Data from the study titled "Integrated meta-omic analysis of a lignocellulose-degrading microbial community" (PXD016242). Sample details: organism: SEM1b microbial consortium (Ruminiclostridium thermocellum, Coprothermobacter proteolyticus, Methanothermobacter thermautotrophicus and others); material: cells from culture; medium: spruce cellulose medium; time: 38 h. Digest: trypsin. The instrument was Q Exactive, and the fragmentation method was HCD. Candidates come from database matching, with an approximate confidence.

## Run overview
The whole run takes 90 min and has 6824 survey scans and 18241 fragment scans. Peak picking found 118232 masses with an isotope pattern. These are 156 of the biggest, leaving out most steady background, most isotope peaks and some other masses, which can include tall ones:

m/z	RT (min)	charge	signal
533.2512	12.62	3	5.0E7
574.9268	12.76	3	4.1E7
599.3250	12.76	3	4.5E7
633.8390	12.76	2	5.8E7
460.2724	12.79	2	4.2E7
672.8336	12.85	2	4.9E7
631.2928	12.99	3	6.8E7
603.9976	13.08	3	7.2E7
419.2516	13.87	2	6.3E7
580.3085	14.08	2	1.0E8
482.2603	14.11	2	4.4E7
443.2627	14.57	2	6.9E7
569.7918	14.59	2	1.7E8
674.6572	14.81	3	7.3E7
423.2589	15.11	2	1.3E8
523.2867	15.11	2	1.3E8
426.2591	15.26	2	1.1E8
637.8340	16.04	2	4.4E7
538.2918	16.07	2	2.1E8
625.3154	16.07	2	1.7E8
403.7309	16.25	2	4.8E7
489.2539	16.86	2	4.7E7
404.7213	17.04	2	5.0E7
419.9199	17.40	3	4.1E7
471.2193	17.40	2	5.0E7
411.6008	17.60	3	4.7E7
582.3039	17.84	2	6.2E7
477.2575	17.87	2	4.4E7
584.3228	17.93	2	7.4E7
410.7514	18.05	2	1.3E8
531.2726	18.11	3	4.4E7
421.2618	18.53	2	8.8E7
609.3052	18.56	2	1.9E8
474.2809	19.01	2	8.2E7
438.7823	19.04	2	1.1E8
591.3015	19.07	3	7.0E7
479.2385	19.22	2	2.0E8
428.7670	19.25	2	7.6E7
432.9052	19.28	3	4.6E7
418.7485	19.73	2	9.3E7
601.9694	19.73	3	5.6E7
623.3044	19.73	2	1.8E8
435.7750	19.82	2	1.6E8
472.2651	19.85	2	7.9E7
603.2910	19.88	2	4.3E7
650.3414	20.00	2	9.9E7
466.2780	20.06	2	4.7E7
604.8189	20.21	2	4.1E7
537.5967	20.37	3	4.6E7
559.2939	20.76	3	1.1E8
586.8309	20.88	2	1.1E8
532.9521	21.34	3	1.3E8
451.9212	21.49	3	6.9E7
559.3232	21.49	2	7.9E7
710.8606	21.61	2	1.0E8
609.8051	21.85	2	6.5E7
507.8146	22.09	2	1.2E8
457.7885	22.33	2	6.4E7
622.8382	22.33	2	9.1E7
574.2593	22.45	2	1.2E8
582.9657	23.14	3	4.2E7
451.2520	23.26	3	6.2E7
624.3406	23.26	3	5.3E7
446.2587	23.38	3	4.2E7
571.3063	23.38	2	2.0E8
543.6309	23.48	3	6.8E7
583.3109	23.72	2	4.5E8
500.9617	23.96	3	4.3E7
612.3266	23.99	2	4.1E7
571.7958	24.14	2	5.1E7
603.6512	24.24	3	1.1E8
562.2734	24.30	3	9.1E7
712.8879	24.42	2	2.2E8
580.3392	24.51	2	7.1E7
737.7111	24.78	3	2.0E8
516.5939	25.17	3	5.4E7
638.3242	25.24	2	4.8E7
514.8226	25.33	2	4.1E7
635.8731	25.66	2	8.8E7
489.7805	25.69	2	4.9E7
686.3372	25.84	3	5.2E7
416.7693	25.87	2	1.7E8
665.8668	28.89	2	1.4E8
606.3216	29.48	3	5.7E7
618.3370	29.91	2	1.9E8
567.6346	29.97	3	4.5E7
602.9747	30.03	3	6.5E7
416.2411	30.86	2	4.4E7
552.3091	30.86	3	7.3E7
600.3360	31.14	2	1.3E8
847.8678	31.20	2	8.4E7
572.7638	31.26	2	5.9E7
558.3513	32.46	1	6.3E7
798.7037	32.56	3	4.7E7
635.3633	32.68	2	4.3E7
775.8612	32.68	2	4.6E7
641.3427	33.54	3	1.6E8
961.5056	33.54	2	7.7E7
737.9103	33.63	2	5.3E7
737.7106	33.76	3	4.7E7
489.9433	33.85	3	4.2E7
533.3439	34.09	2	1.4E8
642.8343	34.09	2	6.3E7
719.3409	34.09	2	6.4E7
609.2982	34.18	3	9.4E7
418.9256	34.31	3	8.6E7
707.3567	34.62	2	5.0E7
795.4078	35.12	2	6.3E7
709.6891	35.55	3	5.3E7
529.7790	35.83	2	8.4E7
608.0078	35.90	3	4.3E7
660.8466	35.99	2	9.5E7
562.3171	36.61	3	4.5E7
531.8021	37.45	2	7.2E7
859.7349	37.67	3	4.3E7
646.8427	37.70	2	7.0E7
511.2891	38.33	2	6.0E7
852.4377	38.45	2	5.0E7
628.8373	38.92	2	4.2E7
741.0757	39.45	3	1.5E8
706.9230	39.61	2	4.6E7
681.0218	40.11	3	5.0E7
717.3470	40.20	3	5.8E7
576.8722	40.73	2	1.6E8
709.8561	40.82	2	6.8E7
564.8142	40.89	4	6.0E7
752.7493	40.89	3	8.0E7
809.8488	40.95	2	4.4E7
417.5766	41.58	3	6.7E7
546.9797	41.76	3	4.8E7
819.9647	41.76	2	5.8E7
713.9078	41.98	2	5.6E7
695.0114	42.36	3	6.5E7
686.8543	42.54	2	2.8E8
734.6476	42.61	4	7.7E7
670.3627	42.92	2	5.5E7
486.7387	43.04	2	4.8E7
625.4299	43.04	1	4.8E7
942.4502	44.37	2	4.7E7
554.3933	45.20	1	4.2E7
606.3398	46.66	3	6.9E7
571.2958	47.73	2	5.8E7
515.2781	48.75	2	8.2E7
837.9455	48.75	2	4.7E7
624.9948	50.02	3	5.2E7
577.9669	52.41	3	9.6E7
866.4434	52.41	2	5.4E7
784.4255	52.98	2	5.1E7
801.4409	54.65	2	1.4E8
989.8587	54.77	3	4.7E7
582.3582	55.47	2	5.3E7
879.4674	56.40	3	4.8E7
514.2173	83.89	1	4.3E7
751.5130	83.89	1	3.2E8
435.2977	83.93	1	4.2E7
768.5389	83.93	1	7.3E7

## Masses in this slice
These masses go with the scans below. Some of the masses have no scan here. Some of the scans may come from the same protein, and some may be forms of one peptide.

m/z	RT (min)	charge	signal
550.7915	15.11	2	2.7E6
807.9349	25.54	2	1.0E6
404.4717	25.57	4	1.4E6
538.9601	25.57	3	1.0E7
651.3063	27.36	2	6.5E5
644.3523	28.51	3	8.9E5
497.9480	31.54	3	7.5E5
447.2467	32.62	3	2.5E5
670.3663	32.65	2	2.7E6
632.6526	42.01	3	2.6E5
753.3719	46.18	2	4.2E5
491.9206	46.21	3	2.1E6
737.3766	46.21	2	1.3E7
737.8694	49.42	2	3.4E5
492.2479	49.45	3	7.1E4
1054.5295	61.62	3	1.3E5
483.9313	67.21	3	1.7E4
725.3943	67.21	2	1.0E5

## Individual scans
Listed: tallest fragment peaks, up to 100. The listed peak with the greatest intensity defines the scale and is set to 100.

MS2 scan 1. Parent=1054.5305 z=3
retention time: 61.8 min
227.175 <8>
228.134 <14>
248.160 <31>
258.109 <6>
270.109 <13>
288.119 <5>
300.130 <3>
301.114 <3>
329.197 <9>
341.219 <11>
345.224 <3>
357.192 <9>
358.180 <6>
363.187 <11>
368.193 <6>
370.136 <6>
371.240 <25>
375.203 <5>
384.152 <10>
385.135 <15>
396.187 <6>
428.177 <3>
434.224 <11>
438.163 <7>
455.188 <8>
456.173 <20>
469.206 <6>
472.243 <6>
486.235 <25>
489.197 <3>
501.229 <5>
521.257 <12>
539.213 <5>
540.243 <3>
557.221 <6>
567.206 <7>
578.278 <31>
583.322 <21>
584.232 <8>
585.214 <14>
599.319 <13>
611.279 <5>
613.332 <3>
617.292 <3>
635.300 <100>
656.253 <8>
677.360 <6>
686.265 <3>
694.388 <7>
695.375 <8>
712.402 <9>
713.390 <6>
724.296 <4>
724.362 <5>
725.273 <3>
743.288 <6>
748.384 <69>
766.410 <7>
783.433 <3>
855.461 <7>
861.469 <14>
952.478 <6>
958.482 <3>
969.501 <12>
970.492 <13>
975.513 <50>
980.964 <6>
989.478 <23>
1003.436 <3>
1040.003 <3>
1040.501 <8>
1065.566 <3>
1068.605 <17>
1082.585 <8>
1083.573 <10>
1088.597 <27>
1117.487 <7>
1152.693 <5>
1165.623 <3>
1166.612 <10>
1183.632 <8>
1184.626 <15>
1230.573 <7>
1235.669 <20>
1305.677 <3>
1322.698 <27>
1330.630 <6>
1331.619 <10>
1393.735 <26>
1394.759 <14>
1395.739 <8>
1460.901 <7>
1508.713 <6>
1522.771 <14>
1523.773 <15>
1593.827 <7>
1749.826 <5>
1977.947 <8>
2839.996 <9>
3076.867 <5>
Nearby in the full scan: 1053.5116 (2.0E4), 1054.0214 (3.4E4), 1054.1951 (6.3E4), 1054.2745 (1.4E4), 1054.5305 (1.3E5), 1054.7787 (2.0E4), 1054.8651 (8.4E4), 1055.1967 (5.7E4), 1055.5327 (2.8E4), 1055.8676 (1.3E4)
Fragment assignments: none
Candidate peptides: no reliable match

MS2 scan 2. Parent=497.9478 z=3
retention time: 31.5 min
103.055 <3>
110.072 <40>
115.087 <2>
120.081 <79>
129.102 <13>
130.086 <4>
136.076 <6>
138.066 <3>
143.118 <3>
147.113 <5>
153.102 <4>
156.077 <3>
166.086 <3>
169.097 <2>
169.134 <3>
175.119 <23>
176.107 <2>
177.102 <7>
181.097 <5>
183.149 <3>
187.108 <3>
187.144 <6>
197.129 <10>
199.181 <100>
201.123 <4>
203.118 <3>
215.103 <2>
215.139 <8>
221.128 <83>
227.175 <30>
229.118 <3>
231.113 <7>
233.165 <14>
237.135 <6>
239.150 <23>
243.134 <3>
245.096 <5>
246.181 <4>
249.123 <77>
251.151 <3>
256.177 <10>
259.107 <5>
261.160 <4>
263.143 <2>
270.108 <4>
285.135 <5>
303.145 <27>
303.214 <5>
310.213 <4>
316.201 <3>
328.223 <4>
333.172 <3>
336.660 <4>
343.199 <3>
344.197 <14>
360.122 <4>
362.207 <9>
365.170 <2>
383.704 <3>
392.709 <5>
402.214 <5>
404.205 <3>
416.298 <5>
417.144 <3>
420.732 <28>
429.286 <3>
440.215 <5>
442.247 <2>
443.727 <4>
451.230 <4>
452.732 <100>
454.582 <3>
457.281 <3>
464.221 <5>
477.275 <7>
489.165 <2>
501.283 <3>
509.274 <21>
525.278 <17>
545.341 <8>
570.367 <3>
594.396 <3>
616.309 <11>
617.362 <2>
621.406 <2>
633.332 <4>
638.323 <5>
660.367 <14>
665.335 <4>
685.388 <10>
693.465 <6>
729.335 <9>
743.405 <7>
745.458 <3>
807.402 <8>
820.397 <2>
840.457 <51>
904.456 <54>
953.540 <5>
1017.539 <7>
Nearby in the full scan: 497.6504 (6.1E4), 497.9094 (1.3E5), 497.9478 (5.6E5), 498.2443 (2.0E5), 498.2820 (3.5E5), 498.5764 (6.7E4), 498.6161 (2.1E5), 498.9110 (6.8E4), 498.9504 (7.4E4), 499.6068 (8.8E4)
Fragment assignments: y1 +R 175.12, y2 +K 303.21, y3 +I 416.30, y4 +E 545.34, y5 +D 660.37, y6 +M[Oxidation] 807.40, y6 2+ 404.21, y7 +P 904.46, y7 2+ 452.73, y8 +L 1017.54, y8 2+ 509.27, y10 2+ +TF 633.33, b2 +LL 227.18, b3 +T 328.22, y6-CH4SO 743.41, y7-CH4SO 840.46, y7-CH4SO 2+ 420.73, y7-H2O 2+ 443.73, y8-CH4SO 953.54, y8-CH4SO 2+ 477.28, b3-H2O 310.21, b4-H2O 457.28, b5-H2O 570.37, a2 199.18, int LT-CO 187.14, int LT-H2O 197.13, int LT 215.14, int TF-CO 221.13, int TF-H2O 231.11, int FL-CO 233.17, int EI 243.13, int PM[Oxidation] 245.10, int TF 249.12, int FL 261.16, int LTF-H2O 344.20, int PM[Oxidation]D 360.12, int LTF 362.21, int PM[Oxidation]DE 489.17, imm F 120.08
Candidate peptides:
1. LLTFLPM[Oxidation]DEIKR	99%
Source protein: Tyrosine--tRNA ligase (tyrS, F4LR34, Tepidanaerobacter acetatoxydans)

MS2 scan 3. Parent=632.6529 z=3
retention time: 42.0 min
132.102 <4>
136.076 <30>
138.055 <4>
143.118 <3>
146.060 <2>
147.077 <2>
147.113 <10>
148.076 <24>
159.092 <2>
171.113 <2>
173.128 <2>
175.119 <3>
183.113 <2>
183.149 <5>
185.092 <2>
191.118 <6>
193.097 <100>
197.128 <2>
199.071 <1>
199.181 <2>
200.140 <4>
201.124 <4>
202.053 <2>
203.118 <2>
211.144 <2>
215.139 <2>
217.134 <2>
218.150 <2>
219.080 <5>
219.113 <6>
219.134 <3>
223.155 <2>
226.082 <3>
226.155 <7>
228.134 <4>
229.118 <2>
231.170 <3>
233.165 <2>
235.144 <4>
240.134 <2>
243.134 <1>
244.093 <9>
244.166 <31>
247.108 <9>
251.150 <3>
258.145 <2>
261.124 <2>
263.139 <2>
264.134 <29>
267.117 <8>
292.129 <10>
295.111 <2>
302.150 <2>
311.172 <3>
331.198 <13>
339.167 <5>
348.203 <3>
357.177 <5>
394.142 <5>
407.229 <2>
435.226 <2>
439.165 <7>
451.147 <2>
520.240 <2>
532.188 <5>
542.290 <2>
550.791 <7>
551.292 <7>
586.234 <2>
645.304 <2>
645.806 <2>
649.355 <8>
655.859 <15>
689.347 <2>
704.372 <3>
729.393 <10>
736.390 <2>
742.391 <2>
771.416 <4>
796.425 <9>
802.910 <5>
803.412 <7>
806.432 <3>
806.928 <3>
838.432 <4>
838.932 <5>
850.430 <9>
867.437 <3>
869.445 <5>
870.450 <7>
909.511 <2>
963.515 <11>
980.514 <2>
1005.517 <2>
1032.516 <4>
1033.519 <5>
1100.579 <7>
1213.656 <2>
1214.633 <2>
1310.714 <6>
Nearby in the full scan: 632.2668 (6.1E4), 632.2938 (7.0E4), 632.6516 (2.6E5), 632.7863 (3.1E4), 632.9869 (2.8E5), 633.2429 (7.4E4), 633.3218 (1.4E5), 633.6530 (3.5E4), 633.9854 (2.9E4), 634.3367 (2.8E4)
Fragment assignments: y1 +K 147.11, y2 +P 244.17, y3 +S 331.20, y6 +EYL 736.39, y7 +N 850.43, y8 +L 963.52, y9 +H 1100.58, y9 2+ 550.79, y10 +L 1213.66, y11 +P 1310.71, y11 2+ 655.86, y12 2+ +F 729.39, y13 2+ +M[Oxidation] 802.91, y14 2+ +A 838.43, b2 +[Carbamidomethyl]-YA 292.13, b3 +M[Oxidation] 439.17, b4 +F 586.23, b10 2+ 645.30, y2-H2O 226.16, y14-CH4SO 2+ 806.43, a1 193.10, a2 264.13, int LS-CO 173.13, int LS-H2O 183.11, int PL-CO 183.15, int SP 185.09, int LN-CO 200.14, int LS 201.12, int PL 211.14, int AM[Oxidation] 219.08, int LH-CO 223.16, int NE-H2O 226.08, int LN 228.13, int NE 244.09, int LH 251.15, int M[Oxidation]F-CO 267.12, int M[Oxidation]F 295.11, int LNE-H2O 339.17, int PLH 348.20, int LNE 357.18, int LNEY 520.24, int PLHLNE 704.37, imm Y 136.08, y9 2+ iso1 551.29, b10 2+ iso1 645.81, y13 2+ iso1 803.41, y14-CH4SO 2+ iso1 806.93, y14 2+ iso1 838.93
Candidate peptides:
1. [Carbamidomethyl]-YAM[Oxidation]FPLHLNEYLSPK	85%
Source protein: Uroporphyrinogen decarboxylase (URO-D) domain-containing protein (TEPIRE1_0336, U4QIK4, Tepidanaerobacter acetatoxydans)

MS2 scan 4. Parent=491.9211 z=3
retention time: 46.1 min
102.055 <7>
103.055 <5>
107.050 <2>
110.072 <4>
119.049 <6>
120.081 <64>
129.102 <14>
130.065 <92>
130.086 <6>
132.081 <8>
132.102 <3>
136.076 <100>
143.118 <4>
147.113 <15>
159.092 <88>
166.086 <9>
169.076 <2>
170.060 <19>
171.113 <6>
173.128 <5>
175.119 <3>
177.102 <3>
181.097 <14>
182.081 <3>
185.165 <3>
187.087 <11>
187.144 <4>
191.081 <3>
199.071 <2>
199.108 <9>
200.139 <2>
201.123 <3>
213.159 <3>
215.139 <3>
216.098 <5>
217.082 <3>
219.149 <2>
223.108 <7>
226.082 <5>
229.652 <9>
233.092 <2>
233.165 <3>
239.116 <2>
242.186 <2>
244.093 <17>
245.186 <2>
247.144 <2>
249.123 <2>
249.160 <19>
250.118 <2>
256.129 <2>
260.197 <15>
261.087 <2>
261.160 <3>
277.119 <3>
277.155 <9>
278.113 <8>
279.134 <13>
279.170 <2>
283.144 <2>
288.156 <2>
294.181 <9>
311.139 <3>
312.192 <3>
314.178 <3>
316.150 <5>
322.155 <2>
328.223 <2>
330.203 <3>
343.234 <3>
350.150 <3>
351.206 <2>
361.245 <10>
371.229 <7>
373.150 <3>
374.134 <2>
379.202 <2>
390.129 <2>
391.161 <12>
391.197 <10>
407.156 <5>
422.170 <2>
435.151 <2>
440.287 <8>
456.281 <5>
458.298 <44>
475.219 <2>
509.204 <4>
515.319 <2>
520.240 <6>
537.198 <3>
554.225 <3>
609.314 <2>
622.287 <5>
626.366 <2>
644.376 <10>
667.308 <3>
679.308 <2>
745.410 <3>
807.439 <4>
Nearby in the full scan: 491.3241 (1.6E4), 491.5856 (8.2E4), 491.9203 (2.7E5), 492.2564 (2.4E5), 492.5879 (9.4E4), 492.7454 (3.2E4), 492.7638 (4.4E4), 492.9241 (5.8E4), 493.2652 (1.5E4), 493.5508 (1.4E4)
Fragment assignments: y1 +K 147.11, y2 +L 260.20, y3 +T 361.25, y4 +P 458.30, y4 2+ 229.65, y5 +W 644.38, y6 +Y 807.44, b2 +LY 277.16, b3 +N 391.20, b4 +E 520.24, b5 +F 667.31, y1-H2O 129.10, y1-NH3 130.09, y2-H2O 242.19, y3-H2O 343.23, y4-H2O 440.29, y5-H2O 626.37, y5-NH3 2+ 314.18, a2 249.16, int PT-CO 171.11, int PT-H2O 181.10, int TL-CO 187.14, int PT 199.11, int TL 215.14, int NE-CO 216.10, int NE-H2O 226.08, int NE 244.09, int EF-CO 249.12, int YN-CO 250.12, int EF 277.12, int YN 278.11, int FY-CO 283.14, int PTL-H2O 294.18, int FY 311.14, int PTL 312.19, int YW-CO 322.16, int YW 350.15, int NEF-H2O 373.15, int NEF 391.16, int YNE 407.16, int YNEF 554.23, imm E 102.06, imm F 120.08, imm Y 136.08, imm W 159.09
Candidate peptides:
1. LYNEFYWPTLK	99%
Source protein: Uroporphyrinogen decarboxylase (URO-D) domain-containing protein (TEPIRE1_0336, U4QIK4, Tepidanaerobacter acetatoxydans)

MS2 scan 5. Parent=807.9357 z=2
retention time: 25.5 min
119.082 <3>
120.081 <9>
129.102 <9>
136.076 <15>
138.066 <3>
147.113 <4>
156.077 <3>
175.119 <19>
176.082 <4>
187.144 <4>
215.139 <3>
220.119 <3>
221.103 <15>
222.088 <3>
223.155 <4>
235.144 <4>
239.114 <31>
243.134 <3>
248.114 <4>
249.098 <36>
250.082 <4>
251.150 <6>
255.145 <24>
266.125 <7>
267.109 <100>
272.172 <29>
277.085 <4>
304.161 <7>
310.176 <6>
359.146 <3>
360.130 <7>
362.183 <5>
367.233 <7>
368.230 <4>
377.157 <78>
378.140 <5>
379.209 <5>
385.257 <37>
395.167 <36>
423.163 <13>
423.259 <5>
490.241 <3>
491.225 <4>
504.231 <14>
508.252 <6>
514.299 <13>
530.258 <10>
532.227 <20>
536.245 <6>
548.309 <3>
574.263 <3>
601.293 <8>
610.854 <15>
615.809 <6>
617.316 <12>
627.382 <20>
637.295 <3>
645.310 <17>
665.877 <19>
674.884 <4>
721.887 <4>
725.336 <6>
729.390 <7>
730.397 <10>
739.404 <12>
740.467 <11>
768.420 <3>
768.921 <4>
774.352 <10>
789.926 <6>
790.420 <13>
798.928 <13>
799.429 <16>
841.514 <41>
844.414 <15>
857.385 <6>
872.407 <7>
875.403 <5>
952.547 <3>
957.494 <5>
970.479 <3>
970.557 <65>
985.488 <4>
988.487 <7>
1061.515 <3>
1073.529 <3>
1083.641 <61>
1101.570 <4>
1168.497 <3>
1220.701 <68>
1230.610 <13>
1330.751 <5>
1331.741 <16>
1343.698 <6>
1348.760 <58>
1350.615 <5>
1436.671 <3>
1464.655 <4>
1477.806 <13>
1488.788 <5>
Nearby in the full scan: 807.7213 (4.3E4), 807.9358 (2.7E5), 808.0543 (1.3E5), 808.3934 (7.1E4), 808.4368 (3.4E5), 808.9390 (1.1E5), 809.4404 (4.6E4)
Fragment assignments: y1 +R 175.12, y2 +P 272.17, y3 +L 385.26, y4 +E 514.30, y5 +L 627.38, y6 +I 740.47, y7 +T 841.51, y8 +E 970.56, y9 +L 1083.64, y10 +H 1220.70, y10 2+ 610.85, y11 +Q 1348.76, y11 2+ 674.88, y12 +E 1477.81, y12 2+ 739.40, b2 +HE 267.11, b3 +Q 395.17, b4 +H 532.23, b5 +L 645.31, b6 +E 774.35, b7 +T 875.40, b8 +I 988.49, b9 +L 1101.57, b10 +E 1230.61, b10 2+ 615.81, b11 +L 1343.70, y2-NH3 255.15, y3-NH3 368.23, y8-H2O 952.55, y11-H2O 1330.75, y11-NH3 1331.74, y11-H2O 2+ 665.88, y12-H2O 2+ 730.40, b2-H2O 249.10, b3-H2O 377.16, b3-NH3 378.14, b7-H2O 857.39, b8-H2O 970.48, a2 239.11, a4 504.23, a5 617.32, p-H2O 2+ 798.93, p-NH3 2+ 799.43, int TI-CO 187.14, int TI 215.14, int HL-CO 223.16, int LE 243.13, int HL 251.15, int QH 266.13, int QHL 379.21, int EQHL 508.25
Candidate peptides:
1. HEQHLETILELPR	99%
Source protein: Uroporphyrinogen decarboxylase (URO-D) domain-containing protein (TEPIRE1_0336, U4QIK4, Tepidanaerobacter acetatoxydans)

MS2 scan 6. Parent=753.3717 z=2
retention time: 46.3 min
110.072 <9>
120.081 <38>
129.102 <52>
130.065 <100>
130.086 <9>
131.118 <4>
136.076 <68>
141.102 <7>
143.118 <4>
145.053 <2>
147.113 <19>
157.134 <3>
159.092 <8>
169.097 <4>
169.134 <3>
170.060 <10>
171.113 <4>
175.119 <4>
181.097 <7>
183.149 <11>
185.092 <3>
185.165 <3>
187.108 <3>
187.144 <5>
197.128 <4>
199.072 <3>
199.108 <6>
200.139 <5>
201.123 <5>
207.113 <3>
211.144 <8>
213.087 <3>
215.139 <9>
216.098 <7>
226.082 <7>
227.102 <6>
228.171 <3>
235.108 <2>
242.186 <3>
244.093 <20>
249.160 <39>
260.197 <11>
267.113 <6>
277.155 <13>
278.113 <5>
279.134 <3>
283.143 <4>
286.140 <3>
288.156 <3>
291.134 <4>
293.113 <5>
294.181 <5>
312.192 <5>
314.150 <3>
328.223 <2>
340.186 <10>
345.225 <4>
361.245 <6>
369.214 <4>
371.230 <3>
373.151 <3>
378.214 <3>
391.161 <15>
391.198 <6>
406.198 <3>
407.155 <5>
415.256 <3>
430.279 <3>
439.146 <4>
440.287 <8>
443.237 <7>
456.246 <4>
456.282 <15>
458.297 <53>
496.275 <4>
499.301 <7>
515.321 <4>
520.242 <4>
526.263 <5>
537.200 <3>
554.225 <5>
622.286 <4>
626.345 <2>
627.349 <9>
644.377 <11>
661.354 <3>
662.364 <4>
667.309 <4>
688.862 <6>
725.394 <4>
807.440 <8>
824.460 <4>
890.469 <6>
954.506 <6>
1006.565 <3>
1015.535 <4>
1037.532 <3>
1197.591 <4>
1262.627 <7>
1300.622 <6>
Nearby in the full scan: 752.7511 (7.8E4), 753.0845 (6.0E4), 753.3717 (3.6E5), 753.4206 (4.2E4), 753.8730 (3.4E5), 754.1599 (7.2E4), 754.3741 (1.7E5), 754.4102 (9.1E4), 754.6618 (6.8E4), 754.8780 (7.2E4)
Fragment assignments: none
Candidate peptides: unassigned

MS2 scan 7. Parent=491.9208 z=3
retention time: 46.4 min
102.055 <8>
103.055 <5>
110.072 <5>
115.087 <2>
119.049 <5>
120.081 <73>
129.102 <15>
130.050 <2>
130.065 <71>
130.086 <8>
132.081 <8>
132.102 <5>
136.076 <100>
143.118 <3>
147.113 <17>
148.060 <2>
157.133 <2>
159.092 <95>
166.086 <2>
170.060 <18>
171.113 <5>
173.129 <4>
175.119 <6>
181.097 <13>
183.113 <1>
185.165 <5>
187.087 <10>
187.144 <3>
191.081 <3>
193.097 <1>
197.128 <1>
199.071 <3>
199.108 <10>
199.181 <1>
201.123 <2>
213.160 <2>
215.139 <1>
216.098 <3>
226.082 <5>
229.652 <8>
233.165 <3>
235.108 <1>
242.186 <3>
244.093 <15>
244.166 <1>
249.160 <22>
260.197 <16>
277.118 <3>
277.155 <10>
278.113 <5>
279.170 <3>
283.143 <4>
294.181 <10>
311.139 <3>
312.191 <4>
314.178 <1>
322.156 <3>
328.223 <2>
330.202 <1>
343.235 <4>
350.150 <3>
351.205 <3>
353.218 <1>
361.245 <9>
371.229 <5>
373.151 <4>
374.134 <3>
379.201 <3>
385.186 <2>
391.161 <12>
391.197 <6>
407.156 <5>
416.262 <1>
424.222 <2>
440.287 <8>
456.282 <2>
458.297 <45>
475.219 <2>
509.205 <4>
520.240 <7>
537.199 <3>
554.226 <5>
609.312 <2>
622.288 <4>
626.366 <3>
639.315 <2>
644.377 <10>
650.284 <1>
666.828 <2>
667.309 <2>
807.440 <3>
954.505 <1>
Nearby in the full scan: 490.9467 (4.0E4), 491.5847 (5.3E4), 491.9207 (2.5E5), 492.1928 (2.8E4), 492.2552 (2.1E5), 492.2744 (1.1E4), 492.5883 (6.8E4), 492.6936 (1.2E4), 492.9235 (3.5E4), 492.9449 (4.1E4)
Same precursor as scan 4 and at about the same time. Shared peaks include that scan's b5, y1, y2, y3, y4, y4 2+, y5 and y6.
Fragment assignments: y1 +K 147.11, y2 +L 260.20, y3 +T 361.25, y4 +P 458.30, y4 2+ 229.65, y5 +W 644.38, y6 +Y 807.44, y7 +F 954.51, b2 +LY 277.16, b3 +N 391.20, b4 +E 520.24, b5 +F 667.31, y1-H2O 129.10, y1-NH3 130.09, y2-H2O 242.19, y3-H2O 343.24, y4-H2O 440.29, y5-H2O 626.37, y5-NH3 2+ 314.18, b5-NH3 650.28, a2 249.16, a5 639.32, int PT-CO 171.11, int PT-H2O 181.10, int TL-CO 187.14, int TL-H2O 197.13, int PT 199.11, int TL 215.14, int NE-CO 216.10, int NE-H2O 226.08, int NE 244.09, int EF 277.12, int YN 278.11, int FY-CO 283.14, int PTL-H2O 294.18, int FY 311.14, int PTL 312.19, int YW-CO 322.16, int YW 350.15, int NEF-H2O 373.15, int WPT 385.19, int NEF 391.16, int YNE 407.16, int YNEF 554.23, imm E 102.06, imm F 120.08, imm Y 136.08, imm W 159.09
Candidate peptides:
1. LYNEFYWPTLK	99%
Source protein: Uroporphyrinogen decarboxylase (URO-D) domain-containing protein (TEPIRE1_0336, U4QIK4, Tepidanaerobacter acetatoxydans)

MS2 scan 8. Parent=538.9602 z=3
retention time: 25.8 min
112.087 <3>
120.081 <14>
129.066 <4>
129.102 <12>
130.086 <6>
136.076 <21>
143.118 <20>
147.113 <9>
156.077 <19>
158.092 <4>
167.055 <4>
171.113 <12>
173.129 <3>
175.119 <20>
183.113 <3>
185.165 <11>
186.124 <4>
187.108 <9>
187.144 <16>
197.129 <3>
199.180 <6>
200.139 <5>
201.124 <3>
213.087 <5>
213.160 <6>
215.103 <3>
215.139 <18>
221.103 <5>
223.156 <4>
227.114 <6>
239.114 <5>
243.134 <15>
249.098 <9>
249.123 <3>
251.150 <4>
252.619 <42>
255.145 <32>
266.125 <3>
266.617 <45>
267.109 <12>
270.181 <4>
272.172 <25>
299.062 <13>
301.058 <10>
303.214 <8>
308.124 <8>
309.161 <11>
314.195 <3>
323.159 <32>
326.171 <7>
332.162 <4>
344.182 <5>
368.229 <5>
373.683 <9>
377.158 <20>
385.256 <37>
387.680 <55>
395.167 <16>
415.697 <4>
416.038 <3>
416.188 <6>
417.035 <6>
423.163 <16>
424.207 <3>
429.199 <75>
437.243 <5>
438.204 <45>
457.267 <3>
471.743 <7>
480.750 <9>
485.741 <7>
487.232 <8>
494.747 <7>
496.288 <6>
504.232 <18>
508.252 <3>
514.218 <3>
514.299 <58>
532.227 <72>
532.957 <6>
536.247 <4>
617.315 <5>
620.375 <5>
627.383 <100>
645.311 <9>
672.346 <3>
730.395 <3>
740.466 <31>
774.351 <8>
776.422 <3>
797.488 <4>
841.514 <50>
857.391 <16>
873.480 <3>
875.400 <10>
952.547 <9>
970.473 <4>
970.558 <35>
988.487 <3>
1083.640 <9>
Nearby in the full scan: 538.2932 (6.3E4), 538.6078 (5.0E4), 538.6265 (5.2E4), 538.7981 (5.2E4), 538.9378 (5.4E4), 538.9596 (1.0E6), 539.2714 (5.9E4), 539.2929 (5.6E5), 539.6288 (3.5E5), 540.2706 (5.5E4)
The same neutral mass as scan 5, at another charge and at about the same time. Shared peaks include scan 5's y2, y3, y4, y5, y6, y7, y8 and y9.
Fragment assignments: y1 +R 175.12, y2 +P 272.17, y3 +L 385.26, y4 +E 514.30, y5 +L 627.38, y5 2+ 314.20, y6 +I 740.47, y7 +T 841.51, y8 +E 970.56, y9 +L 1083.64, b2 +HE 267.11, b3 +Q 395.17, b4 +H 532.23, b4 2+ 266.62, b5 +L 645.31, b5 2+ 323.16, b6 +E 774.35, b6 2+ 387.68, b7 +T 875.40, b7 2+ 438.20, b8 +I 988.49, b8 2+ 494.75, b11 2+ +LEL 672.35, y1-NH3 158.09, y2-NH3 255.15, y3-NH3 368.23, y4-H2O 496.29, y8-H2O 952.55, y12-H2O 2+ 730.40, b2-H2O 249.10, b3-H2O 377.16, b4-H2O 514.22, b7-H2O 857.39, b7-H2O 2+ 429.20, b8-H2O 970.47, b8-H2O 2+ 485.74, a2 239.11, a4 504.23, a5 617.32, p-H2O 3+ 532.96, int TI-CO 187.14, int TI-H2O 197.13, int TI 215.14, int HL-CO 223.16, int LE 243.13, int HL 251.15, int QH 266.13, int LET-H2O 326.17, int LET 344.18, int LETI 457.27, int EQHL 508.25, imm R-NH3 112.09
Candidate peptides:
1. HEQHLETILELPR	99%
Source protein: Uroporphyrinogen decarboxylase (URO-D) domain-containing protein (TEPIRE1_0336, U4QIK4, Tepidanaerobacter acetatoxydans)

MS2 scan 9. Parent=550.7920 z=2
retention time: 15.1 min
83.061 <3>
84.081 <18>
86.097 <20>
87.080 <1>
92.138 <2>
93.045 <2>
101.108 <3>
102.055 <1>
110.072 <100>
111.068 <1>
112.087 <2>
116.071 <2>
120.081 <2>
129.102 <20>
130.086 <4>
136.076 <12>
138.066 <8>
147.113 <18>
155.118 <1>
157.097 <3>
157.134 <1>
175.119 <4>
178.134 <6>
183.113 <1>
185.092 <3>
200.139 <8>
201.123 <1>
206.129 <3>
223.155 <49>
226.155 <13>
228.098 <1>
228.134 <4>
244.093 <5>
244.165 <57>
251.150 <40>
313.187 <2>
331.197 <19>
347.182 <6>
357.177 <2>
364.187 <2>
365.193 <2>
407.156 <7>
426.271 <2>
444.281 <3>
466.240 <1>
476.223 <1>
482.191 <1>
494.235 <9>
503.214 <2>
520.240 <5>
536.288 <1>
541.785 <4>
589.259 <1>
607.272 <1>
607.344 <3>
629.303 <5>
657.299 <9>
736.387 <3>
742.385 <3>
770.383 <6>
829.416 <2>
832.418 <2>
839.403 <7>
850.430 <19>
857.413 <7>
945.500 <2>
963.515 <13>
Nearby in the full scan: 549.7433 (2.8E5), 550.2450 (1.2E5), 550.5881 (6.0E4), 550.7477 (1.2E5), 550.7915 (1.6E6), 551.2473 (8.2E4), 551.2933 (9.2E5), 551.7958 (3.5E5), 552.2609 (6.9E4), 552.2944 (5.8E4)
Compared with scan 3, the neutral mass is about 795.37 Da lighter. The peaks in common include scan 3's y1, y2, y3, y6, y7 and y8.
Fragment assignments: y1 +K 147.11, y2 +P 244.17, y3 +S 331.20, y4 +L 444.28, y5 +Y 607.34, y6 +E 736.39, y7 +N 850.43, y8 +L 963.52, b2 +HL 251.15, b3 +N 365.19, b4 +E 494.24, b5 +Y 657.30, b6 +L 770.38, b7 +S 857.41, y1-H2O 129.10, y1-NH3 130.09, y2-H2O 226.16, y3-H2O 313.19, y4-H2O 426.27, y7-H2O 832.42, y8-H2O 945.50, b3-H2O 347.18, b4-H2O 476.22, b7-H2O 839.40, a2 223.16, a4 466.24, a5 629.30, a6 742.39, a7 829.42, p-H2O 2+ 541.79, int SP-CO 157.10, int LS-H2O 183.11, int SP 185.09, int LN-CO 200.14, int LS 201.12, int LN 228.13, int NE 244.09, int LNE 357.18, int YLS 364.19, int NEY 407.16, int LNEY 520.24, imm K-NH3 84.08, imm L/I 86.10, imm K 101.11, imm E 102.06, imm H 110.07, imm Y 136.08
Candidate peptides:
1. HLNEYLSPK	99%
Source protein: Uroporphyrinogen decarboxylase (URO-D) domain-containing protein (TEPIRE1_0336, U4QIK4, Tepidanaerobacter acetatoxydans)

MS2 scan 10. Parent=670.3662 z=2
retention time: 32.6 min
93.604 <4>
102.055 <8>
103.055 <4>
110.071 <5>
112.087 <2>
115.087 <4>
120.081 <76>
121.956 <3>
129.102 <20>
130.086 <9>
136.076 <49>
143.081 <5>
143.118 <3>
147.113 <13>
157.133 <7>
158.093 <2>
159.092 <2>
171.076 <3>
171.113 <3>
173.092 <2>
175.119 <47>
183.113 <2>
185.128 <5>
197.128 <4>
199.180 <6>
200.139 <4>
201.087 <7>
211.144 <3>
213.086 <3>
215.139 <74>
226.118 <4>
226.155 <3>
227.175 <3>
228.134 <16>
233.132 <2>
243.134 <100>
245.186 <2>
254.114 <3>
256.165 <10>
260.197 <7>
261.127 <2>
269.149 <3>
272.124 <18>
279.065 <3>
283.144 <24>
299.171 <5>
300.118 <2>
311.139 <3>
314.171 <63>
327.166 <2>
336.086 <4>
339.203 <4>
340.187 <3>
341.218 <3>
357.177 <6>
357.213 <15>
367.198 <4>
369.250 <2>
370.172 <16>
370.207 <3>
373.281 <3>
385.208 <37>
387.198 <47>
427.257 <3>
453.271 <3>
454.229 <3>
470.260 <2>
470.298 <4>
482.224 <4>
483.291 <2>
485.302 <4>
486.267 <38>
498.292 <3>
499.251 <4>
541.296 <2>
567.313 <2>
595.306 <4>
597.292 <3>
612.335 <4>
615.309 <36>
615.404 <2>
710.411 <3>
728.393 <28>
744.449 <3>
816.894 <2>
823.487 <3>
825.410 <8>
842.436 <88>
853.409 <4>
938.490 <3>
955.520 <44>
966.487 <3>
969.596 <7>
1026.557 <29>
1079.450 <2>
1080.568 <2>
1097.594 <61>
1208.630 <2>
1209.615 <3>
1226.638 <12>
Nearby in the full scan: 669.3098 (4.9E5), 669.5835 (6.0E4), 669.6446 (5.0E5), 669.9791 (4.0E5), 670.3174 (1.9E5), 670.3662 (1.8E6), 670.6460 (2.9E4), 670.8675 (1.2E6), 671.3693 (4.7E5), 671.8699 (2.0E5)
Fragment assignments: y1 +R 175.12, y4 +E[Methyl]PA 486.27, y5 +E 615.31, y6 +L 728.39, y7 +N 842.44, y8 +I 955.52, y9 +A 1026.56, y10 +A 1097.59, y11 +E 1226.64, b2 +IE 243.13, b3 +A 314.17, b4 +A 385.21, b5 +I 498.29, b6 +N 612.34, y1-NH3 158.09, y7-NH3 825.41, y8-NH3 938.49, y10-NH3 1080.57, y11-H2O 1208.63, y11-NH3 1209.62, b4-H2O 367.20, b6-NH3 595.31, a2 215.14, a4 357.21, a5 470.30, int AA-CO 115.09, int AA 143.08, int AI-CO 157.13, int EA-CO 173.09, int AI 185.13, int IN-CO 200.14, int EA 201.09, int IN 228.13, int EAA-H2O 254.11, int AAI 256.17, int EAA 272.12, int AIN 299.17, int INL 341.22, int NLE 357.18, int AAIN 370.21, int INLE 470.26, imm E 102.06, imm R-NH3 112.09
Candidate peptides:
1. IEAAINLEE[Methyl]PAR	85%
Source protein: Uroporphyrinogen decarboxylase (URO-D) domain-containing protein (TEPIRE1_0336, U4QIK4, Tepidanaerobacter acetatoxydans)

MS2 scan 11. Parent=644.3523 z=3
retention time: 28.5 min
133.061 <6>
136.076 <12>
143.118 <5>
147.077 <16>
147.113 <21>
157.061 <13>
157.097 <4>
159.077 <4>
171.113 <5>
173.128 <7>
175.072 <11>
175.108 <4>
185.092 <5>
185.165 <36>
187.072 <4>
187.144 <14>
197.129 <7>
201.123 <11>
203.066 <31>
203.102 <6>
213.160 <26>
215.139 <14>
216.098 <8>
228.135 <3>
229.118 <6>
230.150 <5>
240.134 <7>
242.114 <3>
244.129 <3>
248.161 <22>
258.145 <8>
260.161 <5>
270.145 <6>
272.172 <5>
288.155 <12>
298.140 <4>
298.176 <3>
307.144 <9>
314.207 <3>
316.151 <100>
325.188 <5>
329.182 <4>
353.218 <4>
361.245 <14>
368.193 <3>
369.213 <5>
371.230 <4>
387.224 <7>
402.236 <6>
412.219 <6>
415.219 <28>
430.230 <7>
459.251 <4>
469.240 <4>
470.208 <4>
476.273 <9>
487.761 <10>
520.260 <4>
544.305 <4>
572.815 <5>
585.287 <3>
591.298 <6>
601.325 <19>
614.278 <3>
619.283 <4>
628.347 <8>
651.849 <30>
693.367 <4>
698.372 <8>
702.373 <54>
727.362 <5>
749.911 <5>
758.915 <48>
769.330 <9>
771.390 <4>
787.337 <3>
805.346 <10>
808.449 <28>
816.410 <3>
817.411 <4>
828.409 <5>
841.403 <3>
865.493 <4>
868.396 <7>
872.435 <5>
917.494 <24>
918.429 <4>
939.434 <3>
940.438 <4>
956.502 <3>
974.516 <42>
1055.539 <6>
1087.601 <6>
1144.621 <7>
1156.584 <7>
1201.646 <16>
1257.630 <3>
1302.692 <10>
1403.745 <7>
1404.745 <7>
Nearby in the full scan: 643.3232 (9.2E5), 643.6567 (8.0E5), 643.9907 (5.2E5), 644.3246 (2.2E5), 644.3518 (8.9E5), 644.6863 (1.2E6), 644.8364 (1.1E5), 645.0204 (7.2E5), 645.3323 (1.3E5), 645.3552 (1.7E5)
Fragment assignments: y1 +K 147.11, y2 +T 248.16, y3 +L 361.25, y4 +D 476.27, y5 +D 591.30, y8 +PTK 917.49, y8 2+ 459.25, y9 +G 974.52, y9 2+ 487.76, y10 +L 1087.60, y10 2+ 544.31, y11 +G 1144.62, y11 2+ 572.82, y12 +G 1201.65, y12 2+ 601.33, y13 +T 1302.69, y13 2+ 651.85, y14 +T 1403.75, y14 2+ 702.37, y15 2+ +I 758.92, y16 2+ +V 808.45, b2 +SD 203.07, b3 +I 316.15, b4 +V 415.22, y2-H2O 230.15, y9-H2O 956.50, y14-H2O 2+ 693.37, y15-H2O 2+ 749.91, b3-H2O 298.14, a2 175.07, a3 288.16, a4 387.22, int GL-CO 143.12, int TG 159.08, int GL 171.11, int TT-CO 175.11, int TT-H2O 185.09, int IV-CO 185.17, int IT-CO 187.14, int IT-H2O 197.13, int DI-CO 201.12, int TT 203.10, int IV 213.16, int IT 215.14, int TGG 216.10, int GGL 228.14, int DI 229.12, int KD 244.13, int VIT 314.21, int GLGP 325.19, int TGGL 329.18, int LGPT 369.21, y14 iso1 1404.75
Candidate peptides:
1. SDIVITTGGLGPTKDDLTK	99%
Source protein: Putative competence-damage inducible protein (cinA, L7VS69, Thermoclostridium stercorarium)

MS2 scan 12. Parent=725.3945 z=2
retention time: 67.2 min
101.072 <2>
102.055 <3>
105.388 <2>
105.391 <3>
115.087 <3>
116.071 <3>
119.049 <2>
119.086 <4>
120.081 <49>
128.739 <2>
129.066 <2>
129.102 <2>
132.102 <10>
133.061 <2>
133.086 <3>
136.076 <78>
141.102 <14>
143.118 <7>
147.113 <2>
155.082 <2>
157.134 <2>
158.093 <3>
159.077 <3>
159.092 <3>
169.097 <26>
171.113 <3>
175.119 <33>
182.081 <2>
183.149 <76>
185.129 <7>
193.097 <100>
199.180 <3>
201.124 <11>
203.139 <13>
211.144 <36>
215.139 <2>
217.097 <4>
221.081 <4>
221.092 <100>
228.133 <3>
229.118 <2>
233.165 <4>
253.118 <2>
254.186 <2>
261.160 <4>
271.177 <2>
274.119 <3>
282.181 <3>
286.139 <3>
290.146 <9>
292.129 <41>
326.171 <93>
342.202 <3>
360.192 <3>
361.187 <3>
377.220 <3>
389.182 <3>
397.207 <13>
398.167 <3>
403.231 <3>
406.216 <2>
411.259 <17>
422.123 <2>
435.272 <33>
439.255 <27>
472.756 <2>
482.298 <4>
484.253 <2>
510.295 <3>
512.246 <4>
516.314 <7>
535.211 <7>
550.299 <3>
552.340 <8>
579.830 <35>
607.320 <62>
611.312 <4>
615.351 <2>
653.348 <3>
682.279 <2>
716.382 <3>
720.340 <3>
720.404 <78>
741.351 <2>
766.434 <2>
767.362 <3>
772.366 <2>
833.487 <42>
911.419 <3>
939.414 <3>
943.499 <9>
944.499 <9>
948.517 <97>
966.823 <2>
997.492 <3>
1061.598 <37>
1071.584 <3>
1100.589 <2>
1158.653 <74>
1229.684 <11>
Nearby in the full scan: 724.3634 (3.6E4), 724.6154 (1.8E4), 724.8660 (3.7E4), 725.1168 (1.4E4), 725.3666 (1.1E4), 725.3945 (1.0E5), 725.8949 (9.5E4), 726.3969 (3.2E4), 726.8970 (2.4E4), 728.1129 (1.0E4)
Fragment assignments: y1 +R 175.12, y3 +FL 435.27, y4 +D 550.30, y5 +G 607.32, y6 +I 720.40, y7 +I 833.49, y8 +D 948.52, y9 +L 1061.60, y10 +P 1158.65, y10 2+ 579.83, y11 +A 1229.68, y11 2+ 615.35, b2 +GY 221.09, b3 +A 292.13, b4 +P 389.18, y1-NH3 158.09, y2-NH3 271.18, b3-H2O 274.12, b5-H2O 484.25, b10-H2O 997.49, a2 193.10, a4 361.19, p-H2O 2+ 716.38, int AP-CO 141.10, int IG-CO 143.12, int AP 169.10, int IG 171.11, int PL-CO 183.15, int LD-CO 201.12, int PL 211.14, int LD 229.12, int FL-CO 233.17, int FL 261.16, int APL 282.18, int IGD 286.14, int PLD 326.17, int LDI 342.20, int APLD 397.21, int PLDI 439.26, int PLDII 552.34, imm F 120.08, imm Y 136.08
Candidate peptides:
1. GYAPLDIIGDFLR	99%
Source protein: Uroporphyrinogen decarboxylase (URO-D) domain-containing protein (TEPIRE1_0336, U4QIK4, Tepidanaerobacter acetatoxydans)

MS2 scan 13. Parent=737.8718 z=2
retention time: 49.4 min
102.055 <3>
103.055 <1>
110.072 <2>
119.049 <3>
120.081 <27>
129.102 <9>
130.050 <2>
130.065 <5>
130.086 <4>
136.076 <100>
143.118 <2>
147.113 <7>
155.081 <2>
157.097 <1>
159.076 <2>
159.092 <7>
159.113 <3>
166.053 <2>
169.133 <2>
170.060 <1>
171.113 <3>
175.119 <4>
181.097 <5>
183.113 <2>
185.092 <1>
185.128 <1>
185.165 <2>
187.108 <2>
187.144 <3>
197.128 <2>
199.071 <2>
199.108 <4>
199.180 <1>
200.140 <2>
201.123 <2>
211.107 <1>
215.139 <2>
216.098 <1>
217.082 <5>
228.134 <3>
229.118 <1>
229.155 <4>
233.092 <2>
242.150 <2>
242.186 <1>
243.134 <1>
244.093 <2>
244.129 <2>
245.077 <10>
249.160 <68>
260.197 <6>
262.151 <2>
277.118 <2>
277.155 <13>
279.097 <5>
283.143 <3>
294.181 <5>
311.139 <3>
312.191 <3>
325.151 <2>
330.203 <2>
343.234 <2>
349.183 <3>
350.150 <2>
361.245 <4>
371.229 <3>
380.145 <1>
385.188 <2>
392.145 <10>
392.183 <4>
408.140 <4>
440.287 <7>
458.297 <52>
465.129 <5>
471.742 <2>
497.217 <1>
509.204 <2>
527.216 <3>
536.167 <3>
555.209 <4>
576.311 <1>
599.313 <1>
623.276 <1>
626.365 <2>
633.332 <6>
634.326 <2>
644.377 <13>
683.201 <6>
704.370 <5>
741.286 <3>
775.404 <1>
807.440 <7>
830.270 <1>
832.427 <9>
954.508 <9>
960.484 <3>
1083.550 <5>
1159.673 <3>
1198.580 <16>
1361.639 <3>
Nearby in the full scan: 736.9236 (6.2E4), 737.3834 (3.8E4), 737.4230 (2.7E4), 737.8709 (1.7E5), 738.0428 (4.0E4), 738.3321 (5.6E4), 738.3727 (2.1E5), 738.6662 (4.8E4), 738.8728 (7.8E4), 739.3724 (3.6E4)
Compared with scan 4, this peptide measures about 0.99 Da heavier. The peaks in common include that scan's b2, y1, y2, y3, y4, y5 and y6. Moved by the same mass: that scan's b3 to 392.18.
Fragment assignments: y1 +K 147.11, y2 +L 260.20, y3 +T 361.25, y4 +P 458.30, y5 +W 644.38, y6 +Y 807.44, y7 +F 954.51, y8 +E 1083.55, y9 +N[Deamidated] 1198.58, y10 +Y 1361.64, b2 +LY 277.16, b3 +N[Deamidated] 392.18, y1-H2O 129.10, y1-NH3 130.09, y2-H2O 242.19, y3-H2O 343.23, y4-H2O 440.29, y5-H2O 626.37, a2 249.16, int PT-CO 171.11, int PT-H2O 181.10, int TL-CO 187.14, int TL-H2O 197.13, int PT 199.11, int TL 215.14, int N[Deamidated]E-CO 217.08, int N[Deamidated]E 245.08, int EF 277.12, int YN[Deamidated] 279.10, int FY-CO 283.14, int PTL-H2O 294.18, int FY 311.14, int PTL 312.19, int YW 350.15, int WPT 385.19, int N[Deamidated]EF 392.15, int YN[Deamidated]E 408.14, int FYW 497.22, int YN[Deamidated]EF 555.21, imm E 102.06, imm F 120.08, imm Y 136.08, imm W 159.09
Candidate peptides:
1. LYN[Deamidated]EFYWPTLK	99%
Source protein: Uroporphyrinogen decarboxylase (URO-D) domain-containing protein (TEPIRE1_0336, U4QIK4, Tepidanaerobacter acetatoxydans)

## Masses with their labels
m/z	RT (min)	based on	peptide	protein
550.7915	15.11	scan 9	HLNEYLSPK	Uroporphyrinogen decarboxylase (URO-D) domain-containing protein (U4QIK4)
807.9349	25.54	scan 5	HEQHLETILELPR	Uroporphyrinogen decarboxylase (URO-D) domain-containing protein (U4QIK4)
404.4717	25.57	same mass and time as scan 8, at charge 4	HEQHLETILELPR	Uroporphyrinogen decarboxylase (URO-D) domain-containing protein (U4QIK4)
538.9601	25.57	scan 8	HEQHLETILELPR	Uroporphyrinogen decarboxylase (URO-D) domain-containing protein (U4QIK4)
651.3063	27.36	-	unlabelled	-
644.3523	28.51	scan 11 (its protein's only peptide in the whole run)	SDIVITTGGLGPTKDDLTK	cinA (rests on one peptide)
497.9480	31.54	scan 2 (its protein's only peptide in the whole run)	LLTFLPM[Oxidation]DEIKR	tyrS (rests on one peptide)
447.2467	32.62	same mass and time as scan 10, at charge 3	IEAAINLEE[Methyl]PAR	Uroporphyrinogen decarboxylase (URO-D) domain-containing protein (U4QIK4)
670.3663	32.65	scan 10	IEAAINLEE[Methyl]PAR	Uroporphyrinogen decarboxylase (URO-D) domain-containing protein (U4QIK4)
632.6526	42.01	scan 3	[Carbamidomethyl]-YAM[Oxidation]FPLHLNEYLSPK	Uroporphyrinogen decarboxylase (URO-D) domain-containing protein (U4QIK4)
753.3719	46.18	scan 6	unlabelled	-
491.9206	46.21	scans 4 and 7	LYNEFYWPTLK	Uroporphyrinogen decarboxylase (URO-D) domain-containing protein (U4QIK4)
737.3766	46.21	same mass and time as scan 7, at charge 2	LYNEFYWPTLK	Uroporphyrinogen decarboxylase (URO-D) domain-containing protein (U4QIK4)
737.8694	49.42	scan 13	LYN[Deamidated]EFYWPTLK	Uroporphyrinogen decarboxylase (URO-D) domain-containing protein (U4QIK4)
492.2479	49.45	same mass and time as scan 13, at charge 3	LYN[Deamidated]EFYWPTLK	Uroporphyrinogen decarboxylase (URO-D) domain-containing protein (U4QIK4)
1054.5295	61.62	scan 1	unlabelled	-
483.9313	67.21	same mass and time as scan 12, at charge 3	GYAPLDIIGDFLR	Uroporphyrinogen decarboxylase (URO-D) domain-containing protein (U4QIK4)
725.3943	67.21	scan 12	GYAPLDIIGDFLR	Uroporphyrinogen decarboxylase (URO-D) domain-containing protein (U4QIK4)

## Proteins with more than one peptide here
- Scans 3, 4, 5, 7, 8, 9, 10, 12 and 13: 6 peptides of Uroporphyrinogen decarboxylase (URO-D) domain-containing protein (TEPIRE1_0336, U4QIK4, Tepidanaerobacter acetatoxydans). These scans cover residues 20-31, 211-223, 264-289 and 310-322 of its 410 residues.